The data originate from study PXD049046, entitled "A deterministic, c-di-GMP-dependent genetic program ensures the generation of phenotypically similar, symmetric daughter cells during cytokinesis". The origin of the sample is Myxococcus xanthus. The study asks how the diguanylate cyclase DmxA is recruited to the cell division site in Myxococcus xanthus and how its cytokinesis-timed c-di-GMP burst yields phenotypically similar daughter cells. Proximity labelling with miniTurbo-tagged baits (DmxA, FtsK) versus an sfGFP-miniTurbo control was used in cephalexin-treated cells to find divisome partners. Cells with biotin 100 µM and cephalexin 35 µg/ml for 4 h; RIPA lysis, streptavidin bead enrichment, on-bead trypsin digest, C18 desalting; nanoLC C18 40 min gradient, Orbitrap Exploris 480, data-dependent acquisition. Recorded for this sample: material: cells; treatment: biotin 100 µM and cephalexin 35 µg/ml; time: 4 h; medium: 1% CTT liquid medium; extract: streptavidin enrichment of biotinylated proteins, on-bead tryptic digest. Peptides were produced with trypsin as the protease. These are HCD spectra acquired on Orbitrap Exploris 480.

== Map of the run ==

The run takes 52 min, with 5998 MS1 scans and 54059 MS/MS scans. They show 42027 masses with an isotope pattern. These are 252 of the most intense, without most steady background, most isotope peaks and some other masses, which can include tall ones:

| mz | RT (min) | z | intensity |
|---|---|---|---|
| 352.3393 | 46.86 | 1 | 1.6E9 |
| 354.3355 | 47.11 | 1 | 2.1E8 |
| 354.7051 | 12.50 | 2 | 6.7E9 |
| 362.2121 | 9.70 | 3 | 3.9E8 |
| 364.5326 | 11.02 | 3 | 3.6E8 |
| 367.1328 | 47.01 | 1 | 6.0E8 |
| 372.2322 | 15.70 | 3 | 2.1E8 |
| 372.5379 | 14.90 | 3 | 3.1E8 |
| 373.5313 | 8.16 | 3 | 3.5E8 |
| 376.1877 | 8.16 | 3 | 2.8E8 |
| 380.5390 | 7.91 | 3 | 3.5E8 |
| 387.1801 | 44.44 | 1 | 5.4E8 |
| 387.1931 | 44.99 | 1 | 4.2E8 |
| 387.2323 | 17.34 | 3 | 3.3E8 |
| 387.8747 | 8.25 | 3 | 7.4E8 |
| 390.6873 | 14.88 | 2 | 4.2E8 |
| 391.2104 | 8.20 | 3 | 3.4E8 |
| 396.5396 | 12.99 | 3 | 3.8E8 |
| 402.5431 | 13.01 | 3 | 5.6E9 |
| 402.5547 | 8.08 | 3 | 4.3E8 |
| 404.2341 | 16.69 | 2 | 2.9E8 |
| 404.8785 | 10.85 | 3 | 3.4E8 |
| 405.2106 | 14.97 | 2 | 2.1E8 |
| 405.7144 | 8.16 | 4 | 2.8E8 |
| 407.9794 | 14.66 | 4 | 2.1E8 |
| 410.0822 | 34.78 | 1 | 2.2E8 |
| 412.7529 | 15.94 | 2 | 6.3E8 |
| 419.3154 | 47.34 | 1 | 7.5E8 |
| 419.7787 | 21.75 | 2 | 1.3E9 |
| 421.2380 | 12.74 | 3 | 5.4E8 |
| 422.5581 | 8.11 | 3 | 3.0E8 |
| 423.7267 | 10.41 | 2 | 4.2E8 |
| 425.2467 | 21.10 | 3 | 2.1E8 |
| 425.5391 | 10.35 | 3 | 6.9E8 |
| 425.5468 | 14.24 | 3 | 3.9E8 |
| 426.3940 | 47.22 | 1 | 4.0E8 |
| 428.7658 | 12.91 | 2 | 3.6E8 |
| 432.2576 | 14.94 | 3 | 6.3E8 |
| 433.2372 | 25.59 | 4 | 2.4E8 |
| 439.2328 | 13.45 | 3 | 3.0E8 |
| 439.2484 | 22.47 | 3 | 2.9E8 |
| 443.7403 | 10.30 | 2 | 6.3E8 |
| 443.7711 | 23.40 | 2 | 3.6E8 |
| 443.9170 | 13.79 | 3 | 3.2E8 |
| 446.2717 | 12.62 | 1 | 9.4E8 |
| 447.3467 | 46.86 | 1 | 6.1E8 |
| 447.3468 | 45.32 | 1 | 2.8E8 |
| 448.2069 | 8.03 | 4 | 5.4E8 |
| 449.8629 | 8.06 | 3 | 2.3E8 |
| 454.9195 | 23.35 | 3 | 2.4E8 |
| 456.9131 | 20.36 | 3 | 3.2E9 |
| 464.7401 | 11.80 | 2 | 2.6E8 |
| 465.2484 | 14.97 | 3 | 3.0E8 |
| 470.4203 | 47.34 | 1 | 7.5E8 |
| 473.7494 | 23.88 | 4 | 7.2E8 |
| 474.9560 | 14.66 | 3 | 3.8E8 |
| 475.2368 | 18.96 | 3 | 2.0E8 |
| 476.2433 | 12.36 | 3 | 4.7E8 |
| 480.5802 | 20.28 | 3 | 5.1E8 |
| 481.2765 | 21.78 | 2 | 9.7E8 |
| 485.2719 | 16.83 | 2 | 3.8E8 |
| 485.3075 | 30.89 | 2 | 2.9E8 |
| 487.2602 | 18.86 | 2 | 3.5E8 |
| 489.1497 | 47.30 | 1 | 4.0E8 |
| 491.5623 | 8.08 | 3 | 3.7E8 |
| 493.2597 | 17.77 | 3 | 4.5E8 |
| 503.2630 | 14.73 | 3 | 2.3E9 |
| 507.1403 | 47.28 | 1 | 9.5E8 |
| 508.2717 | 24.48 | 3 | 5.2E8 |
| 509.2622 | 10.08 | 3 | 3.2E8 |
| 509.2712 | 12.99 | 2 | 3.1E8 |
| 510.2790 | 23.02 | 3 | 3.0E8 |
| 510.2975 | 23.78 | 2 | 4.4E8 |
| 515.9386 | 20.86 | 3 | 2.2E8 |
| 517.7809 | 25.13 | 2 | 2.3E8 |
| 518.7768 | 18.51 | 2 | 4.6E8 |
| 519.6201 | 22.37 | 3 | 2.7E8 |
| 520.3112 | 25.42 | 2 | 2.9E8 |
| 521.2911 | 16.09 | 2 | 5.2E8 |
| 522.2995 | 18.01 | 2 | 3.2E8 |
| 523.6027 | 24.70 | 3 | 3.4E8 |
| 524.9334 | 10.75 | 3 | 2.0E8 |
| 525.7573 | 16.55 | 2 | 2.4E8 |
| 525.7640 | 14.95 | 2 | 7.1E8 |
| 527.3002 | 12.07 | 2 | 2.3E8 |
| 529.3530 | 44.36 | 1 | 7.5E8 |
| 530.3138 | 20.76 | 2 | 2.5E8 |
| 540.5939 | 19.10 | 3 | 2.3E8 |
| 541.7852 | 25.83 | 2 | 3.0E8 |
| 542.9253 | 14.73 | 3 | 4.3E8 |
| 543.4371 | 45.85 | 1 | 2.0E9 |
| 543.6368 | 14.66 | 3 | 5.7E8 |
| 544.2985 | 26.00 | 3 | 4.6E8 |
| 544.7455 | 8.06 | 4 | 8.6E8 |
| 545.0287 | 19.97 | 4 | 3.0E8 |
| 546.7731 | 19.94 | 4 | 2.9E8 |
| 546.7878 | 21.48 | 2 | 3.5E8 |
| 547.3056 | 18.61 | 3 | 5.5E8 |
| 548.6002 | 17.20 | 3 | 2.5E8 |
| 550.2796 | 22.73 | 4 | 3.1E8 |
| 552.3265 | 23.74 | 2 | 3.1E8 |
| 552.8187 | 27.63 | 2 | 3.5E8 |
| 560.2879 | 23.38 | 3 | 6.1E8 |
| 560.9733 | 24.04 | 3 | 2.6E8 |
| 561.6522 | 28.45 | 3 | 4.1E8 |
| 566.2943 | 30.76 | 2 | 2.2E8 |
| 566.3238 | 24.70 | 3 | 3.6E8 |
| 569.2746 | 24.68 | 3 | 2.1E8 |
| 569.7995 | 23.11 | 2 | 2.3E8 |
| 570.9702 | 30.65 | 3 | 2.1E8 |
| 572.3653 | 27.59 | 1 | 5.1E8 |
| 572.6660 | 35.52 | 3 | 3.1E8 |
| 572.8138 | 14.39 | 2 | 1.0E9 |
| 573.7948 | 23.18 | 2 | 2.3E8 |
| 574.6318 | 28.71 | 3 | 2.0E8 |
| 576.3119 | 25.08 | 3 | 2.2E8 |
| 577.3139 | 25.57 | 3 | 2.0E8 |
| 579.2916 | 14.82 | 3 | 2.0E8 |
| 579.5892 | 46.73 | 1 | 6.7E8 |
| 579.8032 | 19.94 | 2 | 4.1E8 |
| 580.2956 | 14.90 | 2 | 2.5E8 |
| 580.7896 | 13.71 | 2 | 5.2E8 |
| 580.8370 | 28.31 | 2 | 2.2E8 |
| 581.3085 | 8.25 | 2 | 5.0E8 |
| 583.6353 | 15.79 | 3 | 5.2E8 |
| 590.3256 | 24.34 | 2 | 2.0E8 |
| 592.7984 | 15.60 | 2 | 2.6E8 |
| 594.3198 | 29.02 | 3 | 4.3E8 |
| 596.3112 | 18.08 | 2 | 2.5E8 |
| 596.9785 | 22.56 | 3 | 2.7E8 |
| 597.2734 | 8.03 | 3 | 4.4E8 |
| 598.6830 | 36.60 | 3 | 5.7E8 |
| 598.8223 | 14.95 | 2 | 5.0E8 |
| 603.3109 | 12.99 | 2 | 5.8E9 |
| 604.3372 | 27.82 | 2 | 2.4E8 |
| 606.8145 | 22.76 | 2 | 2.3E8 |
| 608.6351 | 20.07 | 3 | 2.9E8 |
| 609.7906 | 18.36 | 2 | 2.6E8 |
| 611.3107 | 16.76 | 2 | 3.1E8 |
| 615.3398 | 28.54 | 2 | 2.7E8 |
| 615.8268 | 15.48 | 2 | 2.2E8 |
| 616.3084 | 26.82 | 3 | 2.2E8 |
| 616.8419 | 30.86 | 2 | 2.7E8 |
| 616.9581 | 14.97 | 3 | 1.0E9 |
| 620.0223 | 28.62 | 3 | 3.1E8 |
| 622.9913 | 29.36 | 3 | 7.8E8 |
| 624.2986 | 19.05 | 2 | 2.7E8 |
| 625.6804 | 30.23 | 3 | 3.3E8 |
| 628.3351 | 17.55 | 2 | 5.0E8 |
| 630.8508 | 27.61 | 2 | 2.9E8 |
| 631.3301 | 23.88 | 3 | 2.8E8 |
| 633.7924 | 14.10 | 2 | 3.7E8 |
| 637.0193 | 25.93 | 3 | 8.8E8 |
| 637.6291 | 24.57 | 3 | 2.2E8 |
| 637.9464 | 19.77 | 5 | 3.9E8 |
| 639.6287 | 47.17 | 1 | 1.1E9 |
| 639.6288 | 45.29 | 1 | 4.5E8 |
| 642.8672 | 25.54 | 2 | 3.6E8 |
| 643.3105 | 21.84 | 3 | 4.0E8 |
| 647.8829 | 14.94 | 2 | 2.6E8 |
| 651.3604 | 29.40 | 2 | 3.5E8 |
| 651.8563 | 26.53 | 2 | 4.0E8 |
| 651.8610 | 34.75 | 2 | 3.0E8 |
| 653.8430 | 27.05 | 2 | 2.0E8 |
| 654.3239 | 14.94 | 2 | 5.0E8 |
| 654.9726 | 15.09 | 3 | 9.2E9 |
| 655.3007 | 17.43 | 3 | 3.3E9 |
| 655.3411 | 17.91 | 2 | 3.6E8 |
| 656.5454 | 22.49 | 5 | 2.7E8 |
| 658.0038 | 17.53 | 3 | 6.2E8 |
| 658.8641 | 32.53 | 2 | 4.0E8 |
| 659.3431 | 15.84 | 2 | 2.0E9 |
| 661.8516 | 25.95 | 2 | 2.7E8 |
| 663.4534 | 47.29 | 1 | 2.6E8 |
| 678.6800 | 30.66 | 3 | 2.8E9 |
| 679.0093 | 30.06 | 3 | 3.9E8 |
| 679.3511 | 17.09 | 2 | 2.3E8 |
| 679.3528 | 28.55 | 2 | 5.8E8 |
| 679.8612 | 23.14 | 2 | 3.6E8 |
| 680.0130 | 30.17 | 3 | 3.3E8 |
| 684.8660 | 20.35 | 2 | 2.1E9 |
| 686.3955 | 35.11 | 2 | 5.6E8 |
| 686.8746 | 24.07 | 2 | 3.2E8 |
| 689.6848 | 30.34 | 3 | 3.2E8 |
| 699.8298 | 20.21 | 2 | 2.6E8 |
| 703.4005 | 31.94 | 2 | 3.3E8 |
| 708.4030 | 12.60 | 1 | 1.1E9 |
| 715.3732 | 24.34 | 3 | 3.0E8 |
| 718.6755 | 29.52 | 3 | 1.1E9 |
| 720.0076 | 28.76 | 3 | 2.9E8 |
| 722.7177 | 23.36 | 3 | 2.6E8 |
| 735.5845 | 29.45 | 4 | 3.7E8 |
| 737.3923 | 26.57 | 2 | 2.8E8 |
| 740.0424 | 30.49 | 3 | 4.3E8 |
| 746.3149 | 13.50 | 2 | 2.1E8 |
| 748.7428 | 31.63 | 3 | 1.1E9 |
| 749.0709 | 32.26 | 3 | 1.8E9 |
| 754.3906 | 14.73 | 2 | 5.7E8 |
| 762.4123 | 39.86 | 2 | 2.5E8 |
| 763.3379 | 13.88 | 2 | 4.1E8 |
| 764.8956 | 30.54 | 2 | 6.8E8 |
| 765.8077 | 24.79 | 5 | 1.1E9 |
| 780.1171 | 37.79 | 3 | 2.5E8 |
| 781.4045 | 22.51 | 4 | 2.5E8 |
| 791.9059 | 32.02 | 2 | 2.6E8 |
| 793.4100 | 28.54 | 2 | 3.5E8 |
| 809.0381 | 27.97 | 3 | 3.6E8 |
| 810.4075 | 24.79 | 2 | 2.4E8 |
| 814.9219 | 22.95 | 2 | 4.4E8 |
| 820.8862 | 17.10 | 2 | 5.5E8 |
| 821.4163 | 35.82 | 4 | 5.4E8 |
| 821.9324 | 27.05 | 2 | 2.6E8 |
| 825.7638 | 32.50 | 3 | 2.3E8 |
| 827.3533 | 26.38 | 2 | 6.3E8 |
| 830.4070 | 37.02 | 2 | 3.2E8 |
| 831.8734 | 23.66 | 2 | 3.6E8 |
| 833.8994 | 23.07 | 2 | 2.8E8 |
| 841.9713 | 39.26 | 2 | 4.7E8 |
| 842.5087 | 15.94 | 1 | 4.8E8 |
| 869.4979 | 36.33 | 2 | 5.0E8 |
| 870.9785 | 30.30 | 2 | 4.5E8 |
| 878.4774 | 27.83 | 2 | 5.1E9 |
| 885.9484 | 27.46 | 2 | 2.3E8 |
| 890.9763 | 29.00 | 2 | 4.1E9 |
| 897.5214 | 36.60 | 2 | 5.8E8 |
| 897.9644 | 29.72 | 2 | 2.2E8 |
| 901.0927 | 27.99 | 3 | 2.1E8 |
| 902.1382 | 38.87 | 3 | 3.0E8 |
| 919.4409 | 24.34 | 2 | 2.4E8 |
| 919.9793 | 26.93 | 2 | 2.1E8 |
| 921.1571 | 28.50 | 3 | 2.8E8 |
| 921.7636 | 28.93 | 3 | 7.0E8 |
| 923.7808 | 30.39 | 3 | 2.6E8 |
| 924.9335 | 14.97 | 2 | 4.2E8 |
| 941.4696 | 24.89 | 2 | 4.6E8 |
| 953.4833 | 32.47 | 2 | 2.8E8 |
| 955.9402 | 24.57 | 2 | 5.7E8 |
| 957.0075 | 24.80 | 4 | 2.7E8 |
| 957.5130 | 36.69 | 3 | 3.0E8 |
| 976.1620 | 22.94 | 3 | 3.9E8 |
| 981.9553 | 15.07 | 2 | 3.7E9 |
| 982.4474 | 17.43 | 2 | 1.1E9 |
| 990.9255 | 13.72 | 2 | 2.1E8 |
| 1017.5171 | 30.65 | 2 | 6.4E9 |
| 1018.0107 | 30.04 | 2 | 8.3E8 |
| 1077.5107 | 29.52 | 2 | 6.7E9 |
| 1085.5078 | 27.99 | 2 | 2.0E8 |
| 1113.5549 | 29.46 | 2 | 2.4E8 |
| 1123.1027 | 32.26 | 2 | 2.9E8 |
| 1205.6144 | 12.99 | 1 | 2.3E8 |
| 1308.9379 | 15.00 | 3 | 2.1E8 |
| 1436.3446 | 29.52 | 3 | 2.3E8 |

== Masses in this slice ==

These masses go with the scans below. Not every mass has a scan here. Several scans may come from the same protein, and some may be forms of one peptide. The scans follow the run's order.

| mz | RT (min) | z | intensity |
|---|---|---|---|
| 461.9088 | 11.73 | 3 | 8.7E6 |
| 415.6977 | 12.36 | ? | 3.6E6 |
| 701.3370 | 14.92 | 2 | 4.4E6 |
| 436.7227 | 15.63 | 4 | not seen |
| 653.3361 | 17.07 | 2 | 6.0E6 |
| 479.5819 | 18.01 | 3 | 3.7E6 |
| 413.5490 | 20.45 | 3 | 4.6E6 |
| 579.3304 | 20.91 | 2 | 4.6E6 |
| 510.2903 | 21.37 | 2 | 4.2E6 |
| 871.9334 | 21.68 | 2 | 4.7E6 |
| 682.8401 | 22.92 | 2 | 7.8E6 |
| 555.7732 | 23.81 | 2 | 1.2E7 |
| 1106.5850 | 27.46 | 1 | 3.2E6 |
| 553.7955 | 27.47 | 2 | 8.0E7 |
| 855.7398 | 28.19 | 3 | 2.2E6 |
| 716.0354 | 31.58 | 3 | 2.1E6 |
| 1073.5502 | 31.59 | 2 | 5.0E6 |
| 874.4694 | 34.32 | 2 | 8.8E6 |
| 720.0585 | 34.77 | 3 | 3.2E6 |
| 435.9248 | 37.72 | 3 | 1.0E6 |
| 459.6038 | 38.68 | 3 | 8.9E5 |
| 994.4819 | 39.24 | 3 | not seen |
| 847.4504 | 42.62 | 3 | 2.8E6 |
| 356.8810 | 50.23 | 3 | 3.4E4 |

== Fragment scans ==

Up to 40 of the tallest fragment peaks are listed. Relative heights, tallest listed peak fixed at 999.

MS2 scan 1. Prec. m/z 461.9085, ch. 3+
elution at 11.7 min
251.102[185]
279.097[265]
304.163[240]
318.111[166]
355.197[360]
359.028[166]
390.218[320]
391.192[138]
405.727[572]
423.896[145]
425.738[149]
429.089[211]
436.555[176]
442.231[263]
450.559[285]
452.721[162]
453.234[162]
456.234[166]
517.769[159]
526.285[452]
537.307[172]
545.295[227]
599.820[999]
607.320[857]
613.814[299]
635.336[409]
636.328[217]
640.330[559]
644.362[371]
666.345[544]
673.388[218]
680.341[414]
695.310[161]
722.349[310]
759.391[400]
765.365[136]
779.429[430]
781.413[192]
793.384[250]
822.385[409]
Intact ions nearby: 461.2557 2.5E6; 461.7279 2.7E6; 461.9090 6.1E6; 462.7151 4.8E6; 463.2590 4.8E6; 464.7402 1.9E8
Assignments: 423.896 y11(3+) | 456.234 p-NH3(3+) | 517.769 y9-NH3(2+) | 526.285 y9(2+) | 599.820 y10(2+) | 635.336 y11(2+)
Best hit: NAFQRPHGESIK, probability 90%
From: fructose-bisphosphate aldolase (MXAN_3743, Q1D5Z8)

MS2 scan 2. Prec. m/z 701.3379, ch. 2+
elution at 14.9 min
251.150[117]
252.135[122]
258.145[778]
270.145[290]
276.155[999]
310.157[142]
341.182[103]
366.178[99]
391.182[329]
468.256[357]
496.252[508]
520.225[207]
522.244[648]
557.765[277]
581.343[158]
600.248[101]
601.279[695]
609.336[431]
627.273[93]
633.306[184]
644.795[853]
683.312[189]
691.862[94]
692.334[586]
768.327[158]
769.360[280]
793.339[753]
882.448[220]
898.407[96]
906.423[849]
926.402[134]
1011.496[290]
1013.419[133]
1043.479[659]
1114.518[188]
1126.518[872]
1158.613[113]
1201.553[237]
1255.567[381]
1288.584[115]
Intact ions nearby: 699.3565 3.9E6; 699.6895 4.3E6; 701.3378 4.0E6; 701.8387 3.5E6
Assignments: 251.150 int(HL) | 258.145 y2-H2O | 270.145 b3-H2O | 276.155 y2 | 341.182 b4-H2O | 391.182 y3 | 468.256 a5 | 496.252 b5 | 520.225 y4 | 522.244 y8(2+) | 557.765 y9(2+) | 581.343 a6 | 601.279 y10(2+) | 609.336 b6 | 633.306 y5 | 644.795 y11(2+) | 692.334 p-H2O(2+) | 769.360 b7 | 793.339 y6 | 882.448 b8 | 906.423 y7 | 1011.496 b9 | 1043.479 y8 | 1114.518 y9 | 1126.518 b10 | 1201.553 y10 | 1255.567 b11 | 1288.584 y11
Best hit: LSSAHLC(cam)LEDEK, probability 99%
From: Hypothetical abductin-like protein (Q846R8)

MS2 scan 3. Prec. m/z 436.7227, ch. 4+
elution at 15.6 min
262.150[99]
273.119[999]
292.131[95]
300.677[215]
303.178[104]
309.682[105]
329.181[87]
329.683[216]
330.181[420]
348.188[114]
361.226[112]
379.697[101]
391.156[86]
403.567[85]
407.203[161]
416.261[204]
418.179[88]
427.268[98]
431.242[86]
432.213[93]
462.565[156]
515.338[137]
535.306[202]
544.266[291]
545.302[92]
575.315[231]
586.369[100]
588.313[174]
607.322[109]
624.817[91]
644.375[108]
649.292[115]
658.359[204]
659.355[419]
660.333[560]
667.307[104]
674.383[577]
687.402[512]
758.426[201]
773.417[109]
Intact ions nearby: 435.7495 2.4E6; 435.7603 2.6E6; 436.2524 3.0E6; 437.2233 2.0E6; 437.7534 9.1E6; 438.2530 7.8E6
Assignments: 262.150 y2 | 300.677 y5-H2O(2+) | 309.682 y5(2+) | 462.565 y11(3+) | 544.266 y14(3+) | 624.817 y10(2+)
Best hit: LSSAHLC(cam)LEDEKVSR, probability 90%
From: Hypothetical abductin-like protein (Q846R8)

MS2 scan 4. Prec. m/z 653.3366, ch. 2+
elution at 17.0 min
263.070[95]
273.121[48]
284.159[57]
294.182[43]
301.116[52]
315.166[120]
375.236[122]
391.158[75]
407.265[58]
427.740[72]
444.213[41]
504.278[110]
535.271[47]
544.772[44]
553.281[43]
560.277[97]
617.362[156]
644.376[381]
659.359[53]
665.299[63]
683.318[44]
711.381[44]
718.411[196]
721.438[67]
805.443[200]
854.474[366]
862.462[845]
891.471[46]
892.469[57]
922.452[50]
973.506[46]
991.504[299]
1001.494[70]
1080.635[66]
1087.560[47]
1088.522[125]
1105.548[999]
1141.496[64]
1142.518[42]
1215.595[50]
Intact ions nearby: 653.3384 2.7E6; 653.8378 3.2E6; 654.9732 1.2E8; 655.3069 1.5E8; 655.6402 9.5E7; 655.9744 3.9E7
Assignments: 301.116 int(NEG) | 315.166 b3 | 375.236 y3 | 444.213 b4 | 504.278 y4 | 544.772 y10-NH3(2+) | 553.281 y10(2+) | 617.362 y5 | 718.411 y6 | 805.443 y7 | 862.462 y8 | 973.506 y9-H2O | 991.504 y9 | 1088.522 y10-NH3 | 1105.548 y10
Best hit: TVNEGSTLESLR, probability 99%
From: Peptidase, U32 family (MXAN_5839, Q1D047)

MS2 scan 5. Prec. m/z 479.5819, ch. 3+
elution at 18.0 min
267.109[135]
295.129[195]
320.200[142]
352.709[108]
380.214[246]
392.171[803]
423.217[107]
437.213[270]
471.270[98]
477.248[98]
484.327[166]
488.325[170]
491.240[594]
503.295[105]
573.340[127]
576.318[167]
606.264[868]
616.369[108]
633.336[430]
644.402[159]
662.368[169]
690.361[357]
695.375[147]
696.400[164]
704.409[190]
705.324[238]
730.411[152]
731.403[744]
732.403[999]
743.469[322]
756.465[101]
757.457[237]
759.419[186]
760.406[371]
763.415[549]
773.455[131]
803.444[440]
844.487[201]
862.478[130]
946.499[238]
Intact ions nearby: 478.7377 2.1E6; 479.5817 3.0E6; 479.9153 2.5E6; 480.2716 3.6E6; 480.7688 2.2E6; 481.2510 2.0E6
Assignments: 267.109 int(EH) | 392.171 y3 | 437.213 b4 | 477.248 int(LEHP) | 491.240 y4 | 606.264 y5 | 633.336 b6 | 690.361 y12(2+) | 704.409 a7 | 732.403 b7 | 946.499 b9
Best hit: GLEHPVVVDVGC(cam)R, probability 99%
From: Peptidase, U32 family (MXAN_5839, Q1D047)

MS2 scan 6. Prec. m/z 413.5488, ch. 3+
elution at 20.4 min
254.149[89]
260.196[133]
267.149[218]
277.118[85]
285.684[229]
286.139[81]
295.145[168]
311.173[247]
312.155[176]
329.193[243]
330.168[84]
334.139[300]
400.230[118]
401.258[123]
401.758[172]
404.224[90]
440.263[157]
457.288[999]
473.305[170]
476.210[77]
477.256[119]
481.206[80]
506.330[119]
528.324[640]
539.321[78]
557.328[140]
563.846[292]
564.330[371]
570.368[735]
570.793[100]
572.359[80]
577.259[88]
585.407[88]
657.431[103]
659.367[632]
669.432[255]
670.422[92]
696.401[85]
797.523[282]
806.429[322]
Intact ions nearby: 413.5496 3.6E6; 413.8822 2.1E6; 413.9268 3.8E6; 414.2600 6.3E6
Assignments: 286.139 b3 | 334.139 int(GEF) | 440.263 y4-NH3 | 457.288 y4 | 477.256 y8(2+) | 481.206 int(GEFF) | 528.324 y5 | 659.367 y6 | 806.429 y7
Best hit: VGEFFMAPGRK, probability 99%
From: Hypothetical abductin-like protein (Q846R8)
Probable second peptide in the scan: IDTIKVPAAALK, 3+, precursor 413.93. Ions: 260.196 y2 | 330.168 b3 | 473.305 y5 | 669.432 y7 | 797.523 y8

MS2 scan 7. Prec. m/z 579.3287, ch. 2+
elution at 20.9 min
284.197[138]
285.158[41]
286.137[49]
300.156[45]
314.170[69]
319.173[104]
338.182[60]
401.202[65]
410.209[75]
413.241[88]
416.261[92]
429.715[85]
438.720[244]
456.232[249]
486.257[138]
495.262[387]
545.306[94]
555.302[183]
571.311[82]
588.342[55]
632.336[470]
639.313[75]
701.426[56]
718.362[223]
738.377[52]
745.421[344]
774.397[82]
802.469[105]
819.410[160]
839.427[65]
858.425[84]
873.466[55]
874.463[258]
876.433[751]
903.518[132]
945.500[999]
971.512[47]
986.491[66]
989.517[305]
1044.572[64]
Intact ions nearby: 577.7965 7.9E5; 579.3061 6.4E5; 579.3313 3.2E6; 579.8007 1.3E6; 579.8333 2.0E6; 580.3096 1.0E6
Assignments: 284.197 b3 | 300.156 int(VAE) | 314.170 int(AEL) | 401.202 int(AELS) | 413.241 b4 | 416.261 y4 | 545.306 y5 | 632.336 y6 | 745.421 y7 | 874.463 y8 | 945.500 y9 | 1044.572 y10
Best hit: LVAELSEAVAR, probability 99%
From: Peptidase, U32 family (MXAN_5839, Q1D047)
Probable second peptide in the scan: TAFTVSVDYR, 2+, precursor 579.79. Ions: 338.182 y2 | 639.313 y5 | 738.377 y6 | 839.427 y7 | 986.491 y8

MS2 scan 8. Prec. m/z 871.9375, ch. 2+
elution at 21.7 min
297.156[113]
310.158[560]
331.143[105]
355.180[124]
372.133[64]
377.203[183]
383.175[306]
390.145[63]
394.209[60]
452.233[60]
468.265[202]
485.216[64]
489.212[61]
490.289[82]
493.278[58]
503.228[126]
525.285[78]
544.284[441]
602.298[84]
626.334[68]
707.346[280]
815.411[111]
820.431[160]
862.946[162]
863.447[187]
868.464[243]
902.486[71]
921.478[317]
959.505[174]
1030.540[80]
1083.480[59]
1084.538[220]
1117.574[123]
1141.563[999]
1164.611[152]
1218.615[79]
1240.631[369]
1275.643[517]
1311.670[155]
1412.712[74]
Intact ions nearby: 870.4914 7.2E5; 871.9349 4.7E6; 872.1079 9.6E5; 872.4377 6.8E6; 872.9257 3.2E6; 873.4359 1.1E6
Assignments: 331.143 b3 | 390.145 int(GC(cam)TA) | 452.233 y9-H2O(2+) | 485.216 b5-H2O | 503.228 b5 | 544.284 y6 | 602.298 b6 | 707.346 y7 | 820.431 y8 | 921.478 y9 | 1084.538 y10 | 1141.563 y11 | 1240.631 y12 | 1311.670 y13 | 1412.712 y14
Best hit: LGC(cam)TAVGYTIYPGSGAR, probability 90%
From: fructose-bisphosphate aldolase (MXAN_3743, Q1D5Z8)

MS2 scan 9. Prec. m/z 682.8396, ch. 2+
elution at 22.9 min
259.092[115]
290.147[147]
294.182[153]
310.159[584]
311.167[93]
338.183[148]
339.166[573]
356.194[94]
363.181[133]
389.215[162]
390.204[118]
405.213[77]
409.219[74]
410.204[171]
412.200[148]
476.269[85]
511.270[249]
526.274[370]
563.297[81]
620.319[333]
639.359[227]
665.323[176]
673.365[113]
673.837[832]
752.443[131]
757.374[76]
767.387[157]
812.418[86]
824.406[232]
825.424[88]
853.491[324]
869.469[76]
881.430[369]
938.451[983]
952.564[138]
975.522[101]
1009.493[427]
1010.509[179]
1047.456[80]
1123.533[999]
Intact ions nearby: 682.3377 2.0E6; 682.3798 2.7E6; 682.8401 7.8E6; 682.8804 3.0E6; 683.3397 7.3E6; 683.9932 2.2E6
Assignments: 338.183 b3-H2O | 339.166 b3-NH3 | 356.194 b3 | 363.181 y3 | 405.213 int(FGSI) | 409.219 b4-H2O | 410.204 b4-NH3 | 476.269 y4 | 563.297 y5 | 620.319 y6 | 673.837 p-H2O(2+) | 767.387 y7 | 824.406 y8 | 881.430 y9 | 938.451 y10 | 1009.493 y11 | 1123.533 y12
Best hit: QINAGGGFGSIMGR, probability 99%
From: fructose-bisphosphate aldolase (MXAN_3743, Q1D5Z8)

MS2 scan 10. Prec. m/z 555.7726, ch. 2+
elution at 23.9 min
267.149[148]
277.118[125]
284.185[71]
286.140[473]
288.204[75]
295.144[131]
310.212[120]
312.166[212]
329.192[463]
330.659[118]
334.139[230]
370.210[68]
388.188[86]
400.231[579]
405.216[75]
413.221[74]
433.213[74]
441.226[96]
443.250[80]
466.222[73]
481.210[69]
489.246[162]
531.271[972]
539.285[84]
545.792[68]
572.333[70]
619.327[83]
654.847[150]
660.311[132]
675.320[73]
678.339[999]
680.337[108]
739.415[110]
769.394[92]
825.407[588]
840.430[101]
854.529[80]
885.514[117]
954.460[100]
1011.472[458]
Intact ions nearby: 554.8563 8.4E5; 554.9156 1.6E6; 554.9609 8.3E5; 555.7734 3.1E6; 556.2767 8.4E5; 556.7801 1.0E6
Against scan 6, this peptide measures about 128.09 Da lighter. The peaks in common include that scan's b3. Shifted by that mass: scan 6's y4 to 329.192 (y3 here), y5 to 400.231 (y4 here), y6 to 531.271 (y5 here), y7 to 678.339 (y6 here).
Assignments: 267.149 int(FF-CO) | 277.118 int(EF) | 286.140 b3 | 295.144 int(FF) | 312.166 y3-NH3 | 329.192 y3 | 334.139 int(GEF) | 400.231 y4 | 405.216 a4 | 433.213 b4 | 481.210 int(GEFF) | 531.271 y5 | 678.339 y6 | 825.407 y7 | 954.460 y8 | 1011.472 y9
Best hit: VGEFFMAPGR, probability 99%
From: Hypothetical abductin-like protein (Q846R8)

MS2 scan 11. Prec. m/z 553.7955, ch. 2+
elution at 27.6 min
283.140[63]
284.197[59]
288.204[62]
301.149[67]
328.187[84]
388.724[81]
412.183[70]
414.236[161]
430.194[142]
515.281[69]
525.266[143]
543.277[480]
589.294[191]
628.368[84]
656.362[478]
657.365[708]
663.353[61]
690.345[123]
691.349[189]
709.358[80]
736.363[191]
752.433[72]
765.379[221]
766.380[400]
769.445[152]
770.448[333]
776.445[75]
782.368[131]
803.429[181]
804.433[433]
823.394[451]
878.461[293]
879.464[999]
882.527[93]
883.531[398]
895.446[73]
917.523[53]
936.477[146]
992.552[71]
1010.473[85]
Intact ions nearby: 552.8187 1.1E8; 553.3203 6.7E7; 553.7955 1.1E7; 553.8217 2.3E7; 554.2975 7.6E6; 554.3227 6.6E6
Assignments: 284.197 b3 | 288.204 y2 | 589.294 y5 | 690.345 b7 | 736.363 y6 | 823.394 y7 | 936.477 y8
Best hit: GLLSFGDEIR, probability 90%
From: Hypothetical abductin-like protein (Q846R8)

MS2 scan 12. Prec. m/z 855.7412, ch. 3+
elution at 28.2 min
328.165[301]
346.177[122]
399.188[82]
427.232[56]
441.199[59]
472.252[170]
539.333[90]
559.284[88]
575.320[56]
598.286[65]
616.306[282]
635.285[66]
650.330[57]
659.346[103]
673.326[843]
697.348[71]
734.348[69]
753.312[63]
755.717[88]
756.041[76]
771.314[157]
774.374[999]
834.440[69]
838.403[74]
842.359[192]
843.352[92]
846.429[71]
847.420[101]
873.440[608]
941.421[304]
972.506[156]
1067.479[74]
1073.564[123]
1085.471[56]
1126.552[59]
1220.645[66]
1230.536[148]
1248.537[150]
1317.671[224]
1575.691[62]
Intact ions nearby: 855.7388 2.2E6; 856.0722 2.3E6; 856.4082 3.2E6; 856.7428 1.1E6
Assignments: 328.165 y7-H2O(2+) | 346.177 int(PFT) | 399.188 int(DPVS) | 441.199 b4 | 472.252 y4 | 559.284 y5 | 598.286 y6-H2O | 616.306 y6 | 650.330 y13-H2O(2+) | 659.346 y13(2+) | 673.326 y7 | 753.312 b8-H2O | 771.314 b8 | 774.374 y8 | 842.359 b9 | 873.440 y9 | 941.421 b10 | 972.506 y10 | 1067.479 b12-H2O | 1073.564 y11 | 1085.471 b12 | 1220.645 y12 | 1230.536 b13-H2O | 1248.537 b13 | 1317.671 y13 | 1575.691 b16-H2O
Best hit: EDPVSDGAAVGSYPFTVVTGGSPEAR, probability 99%
From: Uncharacterized protein (MXAN_5046, Q1D2C2)

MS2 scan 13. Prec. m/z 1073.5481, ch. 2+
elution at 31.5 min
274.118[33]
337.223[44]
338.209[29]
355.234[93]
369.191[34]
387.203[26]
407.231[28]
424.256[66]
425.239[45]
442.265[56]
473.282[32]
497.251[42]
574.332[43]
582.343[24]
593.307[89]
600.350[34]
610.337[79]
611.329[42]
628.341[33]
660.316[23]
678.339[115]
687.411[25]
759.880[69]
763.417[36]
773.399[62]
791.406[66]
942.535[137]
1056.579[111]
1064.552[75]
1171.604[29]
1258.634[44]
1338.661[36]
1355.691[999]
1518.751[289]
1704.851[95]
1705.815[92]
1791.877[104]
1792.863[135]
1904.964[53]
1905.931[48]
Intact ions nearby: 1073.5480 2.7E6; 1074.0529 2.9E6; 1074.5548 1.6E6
Assignments: 274.118 int(SW) | 337.223 b3-H2O | 338.209 b3-NH3 | 355.234 b3 | 369.191 int(LSW-H2O) | 387.203 int(LSW) | 424.256 b4-H2O | 425.239 b4-NH3 | 442.265 b4 | 473.282 y4 | 574.332 y5 | 600.350 a5 | 610.337 b5-H2O | 628.341 b5 | 687.411 y6 | 759.880 y14(2+) | 763.417 a6 | 773.399 b6-H2O | 791.406 b6 | 942.535 y9 | 1056.579 y10 | 1064.552 p-H2O(2+) | 1171.604 y11 | 1258.634 y12 | 1338.661 y13-NH3 | 1355.691 y13 | 1518.751 y14 | 1791.877 y16
Best hit: QILSWYPSDNPGTLTNLAR, probability 99%
From: fructose-bisphosphate aldolase (MXAN_3743, Q1D5Z8)

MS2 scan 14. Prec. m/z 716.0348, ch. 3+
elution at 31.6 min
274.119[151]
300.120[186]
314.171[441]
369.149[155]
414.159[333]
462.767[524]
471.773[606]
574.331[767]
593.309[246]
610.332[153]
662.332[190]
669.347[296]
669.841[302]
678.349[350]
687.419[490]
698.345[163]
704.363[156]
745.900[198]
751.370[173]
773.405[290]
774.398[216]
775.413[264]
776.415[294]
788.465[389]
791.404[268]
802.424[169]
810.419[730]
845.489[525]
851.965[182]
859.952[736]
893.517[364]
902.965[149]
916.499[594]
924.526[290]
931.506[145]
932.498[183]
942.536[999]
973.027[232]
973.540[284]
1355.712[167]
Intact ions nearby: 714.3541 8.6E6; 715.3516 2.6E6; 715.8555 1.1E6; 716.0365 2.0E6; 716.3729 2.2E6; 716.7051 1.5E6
Same neutral mass as scan 13, at another charge and at about the same time. The peaks in common include that scan's b6, y5, y6, y9 and y13.
Assignments: 274.119 int(SW) | 300.120 int(PSD) | 462.767 y9-H2O(2+) | 471.773 y9(2+) | 574.331 y5 | 610.332 b5-H2O | 669.347 y13-H2O(2+) | 669.841 y13-NH3(2+) | 678.349 y13(2+) | 687.419 y6 | 751.370 y14-NH3(2+) | 773.405 b6-H2O | 788.465 y7 | 791.404 b6 | 845.489 y8 | 924.526 y9-H2O | 942.536 y9 | 1355.712 y13
Best hit: QILSWYPSDNPGTLTNLAR, probability 90%
From: fructose-bisphosphate aldolase (MXAN_3743, Q1D5Z8)

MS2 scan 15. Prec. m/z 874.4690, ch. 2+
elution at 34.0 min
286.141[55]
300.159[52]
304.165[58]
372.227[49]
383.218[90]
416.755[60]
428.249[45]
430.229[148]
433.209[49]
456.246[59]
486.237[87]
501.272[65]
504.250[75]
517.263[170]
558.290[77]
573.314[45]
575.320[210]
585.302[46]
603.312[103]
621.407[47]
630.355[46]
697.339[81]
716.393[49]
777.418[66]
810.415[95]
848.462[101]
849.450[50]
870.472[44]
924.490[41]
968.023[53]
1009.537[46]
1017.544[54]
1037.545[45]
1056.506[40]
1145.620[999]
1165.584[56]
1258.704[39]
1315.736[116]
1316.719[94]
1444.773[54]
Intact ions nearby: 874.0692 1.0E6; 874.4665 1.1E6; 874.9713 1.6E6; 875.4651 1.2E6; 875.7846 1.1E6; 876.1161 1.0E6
Assignments: 286.141 int(GVE) | 304.165 b3 | 430.229 y4 | 433.209 b4 | 517.263 y5 | 573.314 y11(2+) | 575.320 a6 | 585.302 b6-H2O | 603.312 b6 | 777.418 y7 | 1145.620 y11 | 1258.704 y12 | 1315.736 y13 | 1444.773 y14
Best hit: FGVEGLPTVAFISPEGK, probability 99%
From: Thioredoxin domain-containing protein (BHS09_25090, A0AAE6G354)

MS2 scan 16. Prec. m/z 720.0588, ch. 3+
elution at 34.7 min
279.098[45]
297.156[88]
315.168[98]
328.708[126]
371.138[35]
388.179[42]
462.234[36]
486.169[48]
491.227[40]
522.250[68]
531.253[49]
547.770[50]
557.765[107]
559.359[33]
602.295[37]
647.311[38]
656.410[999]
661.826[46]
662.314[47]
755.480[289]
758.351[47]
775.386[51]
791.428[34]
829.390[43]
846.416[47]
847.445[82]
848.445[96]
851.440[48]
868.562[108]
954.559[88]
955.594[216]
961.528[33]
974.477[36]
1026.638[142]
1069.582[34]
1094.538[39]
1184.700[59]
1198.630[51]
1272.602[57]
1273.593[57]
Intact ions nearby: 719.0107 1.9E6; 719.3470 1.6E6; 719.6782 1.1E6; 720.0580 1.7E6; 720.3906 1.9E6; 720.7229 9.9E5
Assignments: 297.156 b3-H2O | 315.168 b3 | 328.708 y6(2+) | 462.234 b4 | 559.359 y5 | 647.311 b6 | 656.410 y6 | 755.480 y7 | 758.351 b7-NH3 | 775.386 b7 | 829.390 b8-NH3 | 846.416 b8 | 868.562 y8 | 955.594 y9 | 974.477 b9 | 1026.638 y10 | 1184.700 y12 | 1272.602 b13-H2O | 1273.593 b13-NH3
Best hit: NTVFNAQAQSAASLVPSLLAR, probability 99%
From: Peptidase, U32 family (MXAN_5839, Q1D047)

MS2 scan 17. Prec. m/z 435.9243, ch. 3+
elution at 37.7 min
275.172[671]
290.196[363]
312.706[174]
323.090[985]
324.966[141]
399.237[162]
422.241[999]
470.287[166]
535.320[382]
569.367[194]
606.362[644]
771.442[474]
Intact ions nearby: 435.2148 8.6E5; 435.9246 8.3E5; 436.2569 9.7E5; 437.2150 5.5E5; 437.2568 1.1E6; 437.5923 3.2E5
Assignments: 275.172 y3 | 422.241 y4 | 535.320 y5 | 569.367 b5 | 606.362 y6 | 771.442 b7
Best hit: LLKDVMAIFAGK, probability 90%
From: fructose-bisphosphate aldolase (MXAN_3743, Q1D5Z8)

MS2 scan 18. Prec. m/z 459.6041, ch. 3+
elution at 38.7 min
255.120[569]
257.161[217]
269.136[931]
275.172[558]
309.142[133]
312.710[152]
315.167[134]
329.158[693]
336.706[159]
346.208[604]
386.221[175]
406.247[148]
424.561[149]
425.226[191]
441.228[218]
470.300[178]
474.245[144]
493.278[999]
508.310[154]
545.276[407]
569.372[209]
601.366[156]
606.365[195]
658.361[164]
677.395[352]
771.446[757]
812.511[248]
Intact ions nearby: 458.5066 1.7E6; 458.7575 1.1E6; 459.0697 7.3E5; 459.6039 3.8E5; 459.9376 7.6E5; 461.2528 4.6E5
Against scan 17, this peptide measures about 71.04 Da heavier. Recurring here: that scan's b5 and b7. Shifted by that mass: scan 17's y3 to 346.208 (y4 here), y4 to 493.278 (y5 here), y5 to 606.365 (y6 here), y6 to 677.395 (y7 here).
Assignments: 257.161 y3-H2O | 275.172 y3 | 346.208 y4 | 386.221 b7(2+) | 470.300 b4 | 493.278 y5 | 569.372 b5 | 606.365 y6 | 677.395 y7 | 771.446 b7
Best hit: LLKDVMAIFAGKA, probability 99%
From: fructose-bisphosphate aldolase (MXAN_3743, Q1D5Z8)

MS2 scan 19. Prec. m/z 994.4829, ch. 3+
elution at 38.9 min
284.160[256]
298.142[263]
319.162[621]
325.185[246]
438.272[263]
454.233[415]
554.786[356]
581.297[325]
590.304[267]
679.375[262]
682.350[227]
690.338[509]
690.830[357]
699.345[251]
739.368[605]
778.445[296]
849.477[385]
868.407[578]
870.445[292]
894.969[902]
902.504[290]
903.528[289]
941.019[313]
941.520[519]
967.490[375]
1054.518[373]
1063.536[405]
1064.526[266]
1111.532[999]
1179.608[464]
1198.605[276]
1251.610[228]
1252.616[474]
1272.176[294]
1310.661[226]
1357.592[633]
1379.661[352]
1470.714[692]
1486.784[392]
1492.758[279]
Assignments: 319.162 y3 | 554.786 b11(2+) | 581.297 y5 | 590.304 b12(2+) | 679.375 b6 | 682.350 y6 | 690.338 b14-H2O(2+) | 699.345 b14(2+) | 739.368 y7 | 778.445 b7 | 849.477 b8 | 868.407 y8 | 967.490 y9 | 1054.518 y10 | 1111.532 y11 | 1179.608 b12 | 1310.661 b13 | 1357.592 y13 | 1379.661 b14-H2O | 1492.758 b15-H2O
Best hit: IHSVIEVASDGAMSIIDMGSVEGTYVN(deam)GK with an M+1 precursor, probability 90%
From: Hypothetical abductin-like protein (Q846R8)

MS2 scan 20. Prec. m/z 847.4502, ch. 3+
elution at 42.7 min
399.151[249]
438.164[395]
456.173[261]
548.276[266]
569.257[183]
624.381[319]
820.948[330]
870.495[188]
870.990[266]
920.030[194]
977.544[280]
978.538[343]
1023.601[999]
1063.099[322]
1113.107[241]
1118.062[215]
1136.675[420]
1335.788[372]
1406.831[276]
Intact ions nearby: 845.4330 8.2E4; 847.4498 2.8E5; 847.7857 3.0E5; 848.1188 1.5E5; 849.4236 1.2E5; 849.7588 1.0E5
Assignments: 399.151 b4-H2O | 456.173 b5-H2O | 569.257 b6-H2O | 624.381 y6 | 820.948 y16(2+) | 870.495 y17(2+) | 870.990 y17(2+) isotope | 920.030 y18(2+) | 977.544 y19(2+) | 1023.601 y10 | 1113.107 y22(2+) | 1136.675 y11 | 1335.788 y13 | 1406.831 y14
Best hit: EGETGIDVVAYAAQISAQLGAHVIK, probability 90%
From: fructose-bisphosphate aldolase (MXAN_3743, Q1D5Z8)

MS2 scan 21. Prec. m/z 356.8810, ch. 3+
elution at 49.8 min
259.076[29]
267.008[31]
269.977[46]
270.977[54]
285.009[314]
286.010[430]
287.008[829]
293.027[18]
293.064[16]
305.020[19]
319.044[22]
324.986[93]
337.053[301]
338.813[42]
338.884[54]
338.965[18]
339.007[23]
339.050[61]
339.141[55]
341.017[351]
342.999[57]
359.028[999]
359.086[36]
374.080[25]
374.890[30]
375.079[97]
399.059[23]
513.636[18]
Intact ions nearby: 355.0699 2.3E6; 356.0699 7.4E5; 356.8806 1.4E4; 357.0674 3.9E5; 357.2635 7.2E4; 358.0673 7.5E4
Assignments: -
Best hit: unknown

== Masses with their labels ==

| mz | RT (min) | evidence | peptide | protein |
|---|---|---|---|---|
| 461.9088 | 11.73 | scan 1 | NAFQRPHGESIK | fructose-bisphosphate aldolase (Q1D5Z8) |
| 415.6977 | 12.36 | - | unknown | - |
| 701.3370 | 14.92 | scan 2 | LSSAHLC(cam)LEDEK | Hypothetical abductin-like protein (Q846R8) |
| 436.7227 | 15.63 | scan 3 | LSSAHLC(cam)LEDEKVSR | Hypothetical abductin-like protein (Q846R8) |
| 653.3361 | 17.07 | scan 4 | TVNEGSTLESLR | Peptidase, U32 family (Q1D047) |
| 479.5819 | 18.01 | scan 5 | GLEHPVVVDVGC(cam)R | Peptidase, U32 family (Q1D047) |
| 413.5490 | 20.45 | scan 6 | VGEFFMAPGRK | Hypothetical abductin-like protein (Q846R8) |
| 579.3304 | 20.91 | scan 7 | LVAELSEAVAR | Peptidase, U32 family (Q1D047) |
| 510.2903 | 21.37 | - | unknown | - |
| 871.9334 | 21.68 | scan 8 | LGC(cam)TAVGYTIYPGSGAR | fructose-bisphosphate aldolase (Q1D5Z8) |
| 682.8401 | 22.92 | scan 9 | QINAGGGFGSIMGR | fructose-bisphosphate aldolase (Q1D5Z8) |
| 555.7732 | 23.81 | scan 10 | VGEFFMAPGR | Hypothetical abductin-like protein (Q846R8) |
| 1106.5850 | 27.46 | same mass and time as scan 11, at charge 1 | GLLSFGDEIR | Hypothetical abductin-like protein (Q846R8) |
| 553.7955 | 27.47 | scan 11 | GLLSFGDEIR | Hypothetical abductin-like protein (Q846R8) |
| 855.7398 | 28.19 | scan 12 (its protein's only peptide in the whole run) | EDPVSDGAAVGSYPFTVVTGGSPEAR | Uncharacterized protein (Q1D2C2) (rests on one peptide) |
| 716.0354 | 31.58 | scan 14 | QILSWYPSDNPGTLTNLAR | fructose-bisphosphate aldolase (Q1D5Z8) |
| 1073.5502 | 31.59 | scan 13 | QILSWYPSDNPGTLTNLAR | fructose-bisphosphate aldolase (Q1D5Z8) |
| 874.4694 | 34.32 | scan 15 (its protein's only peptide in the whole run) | FGVEGLPTVAFISPEGK | Thioredoxin domain-containing protein (A0AAE6G354) (rests on one peptide) |
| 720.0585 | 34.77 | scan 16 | NTVFNAQAQSAASLVPSLLAR | Peptidase, U32 family (Q1D047) |
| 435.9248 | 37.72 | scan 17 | LLKDVMAIFAGK | fructose-bisphosphate aldolase (Q1D5Z8) |
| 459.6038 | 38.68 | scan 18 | LLKDVMAIFAGKA | fructose-bisphosphate aldolase (Q1D5Z8) |
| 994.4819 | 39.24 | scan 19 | IHSVIEVASDGAMSIIDMGSVEGTYVN(deam)GK with an M+1 precursor | Hypothetical abductin-like protein (Q846R8) |
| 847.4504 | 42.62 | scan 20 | EGETGIDVVAYAAQISAQLGAHVIK | fructose-bisphosphate aldolase (Q1D5Z8) |
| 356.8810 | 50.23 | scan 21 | unknown | - |

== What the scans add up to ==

- Scans 1, 8, 9, 13, 14, 17, 18 and 20: 7 peptides of fructose-bisphosphate aldolase (MXAN_3743, Q1D5Z8). These scans cover residues 26-44, 148-164, 198-222 and 286-324 of its 324 residues.
- Scans 2, 3, 6, 10, 11 and 19: 6 peptides of Hypothetical abductin-like protein (Q846R8). These scans cover residues 31-74, 79-88 and 205-215 of its 640 residues.
- Scans 4, 5, 7 and 16: 4 peptides of Peptidase, U32 family (MXAN_5839, Q1D047). These scans cover residues 543-553, 558-569 and 780-813 of its 878 residues.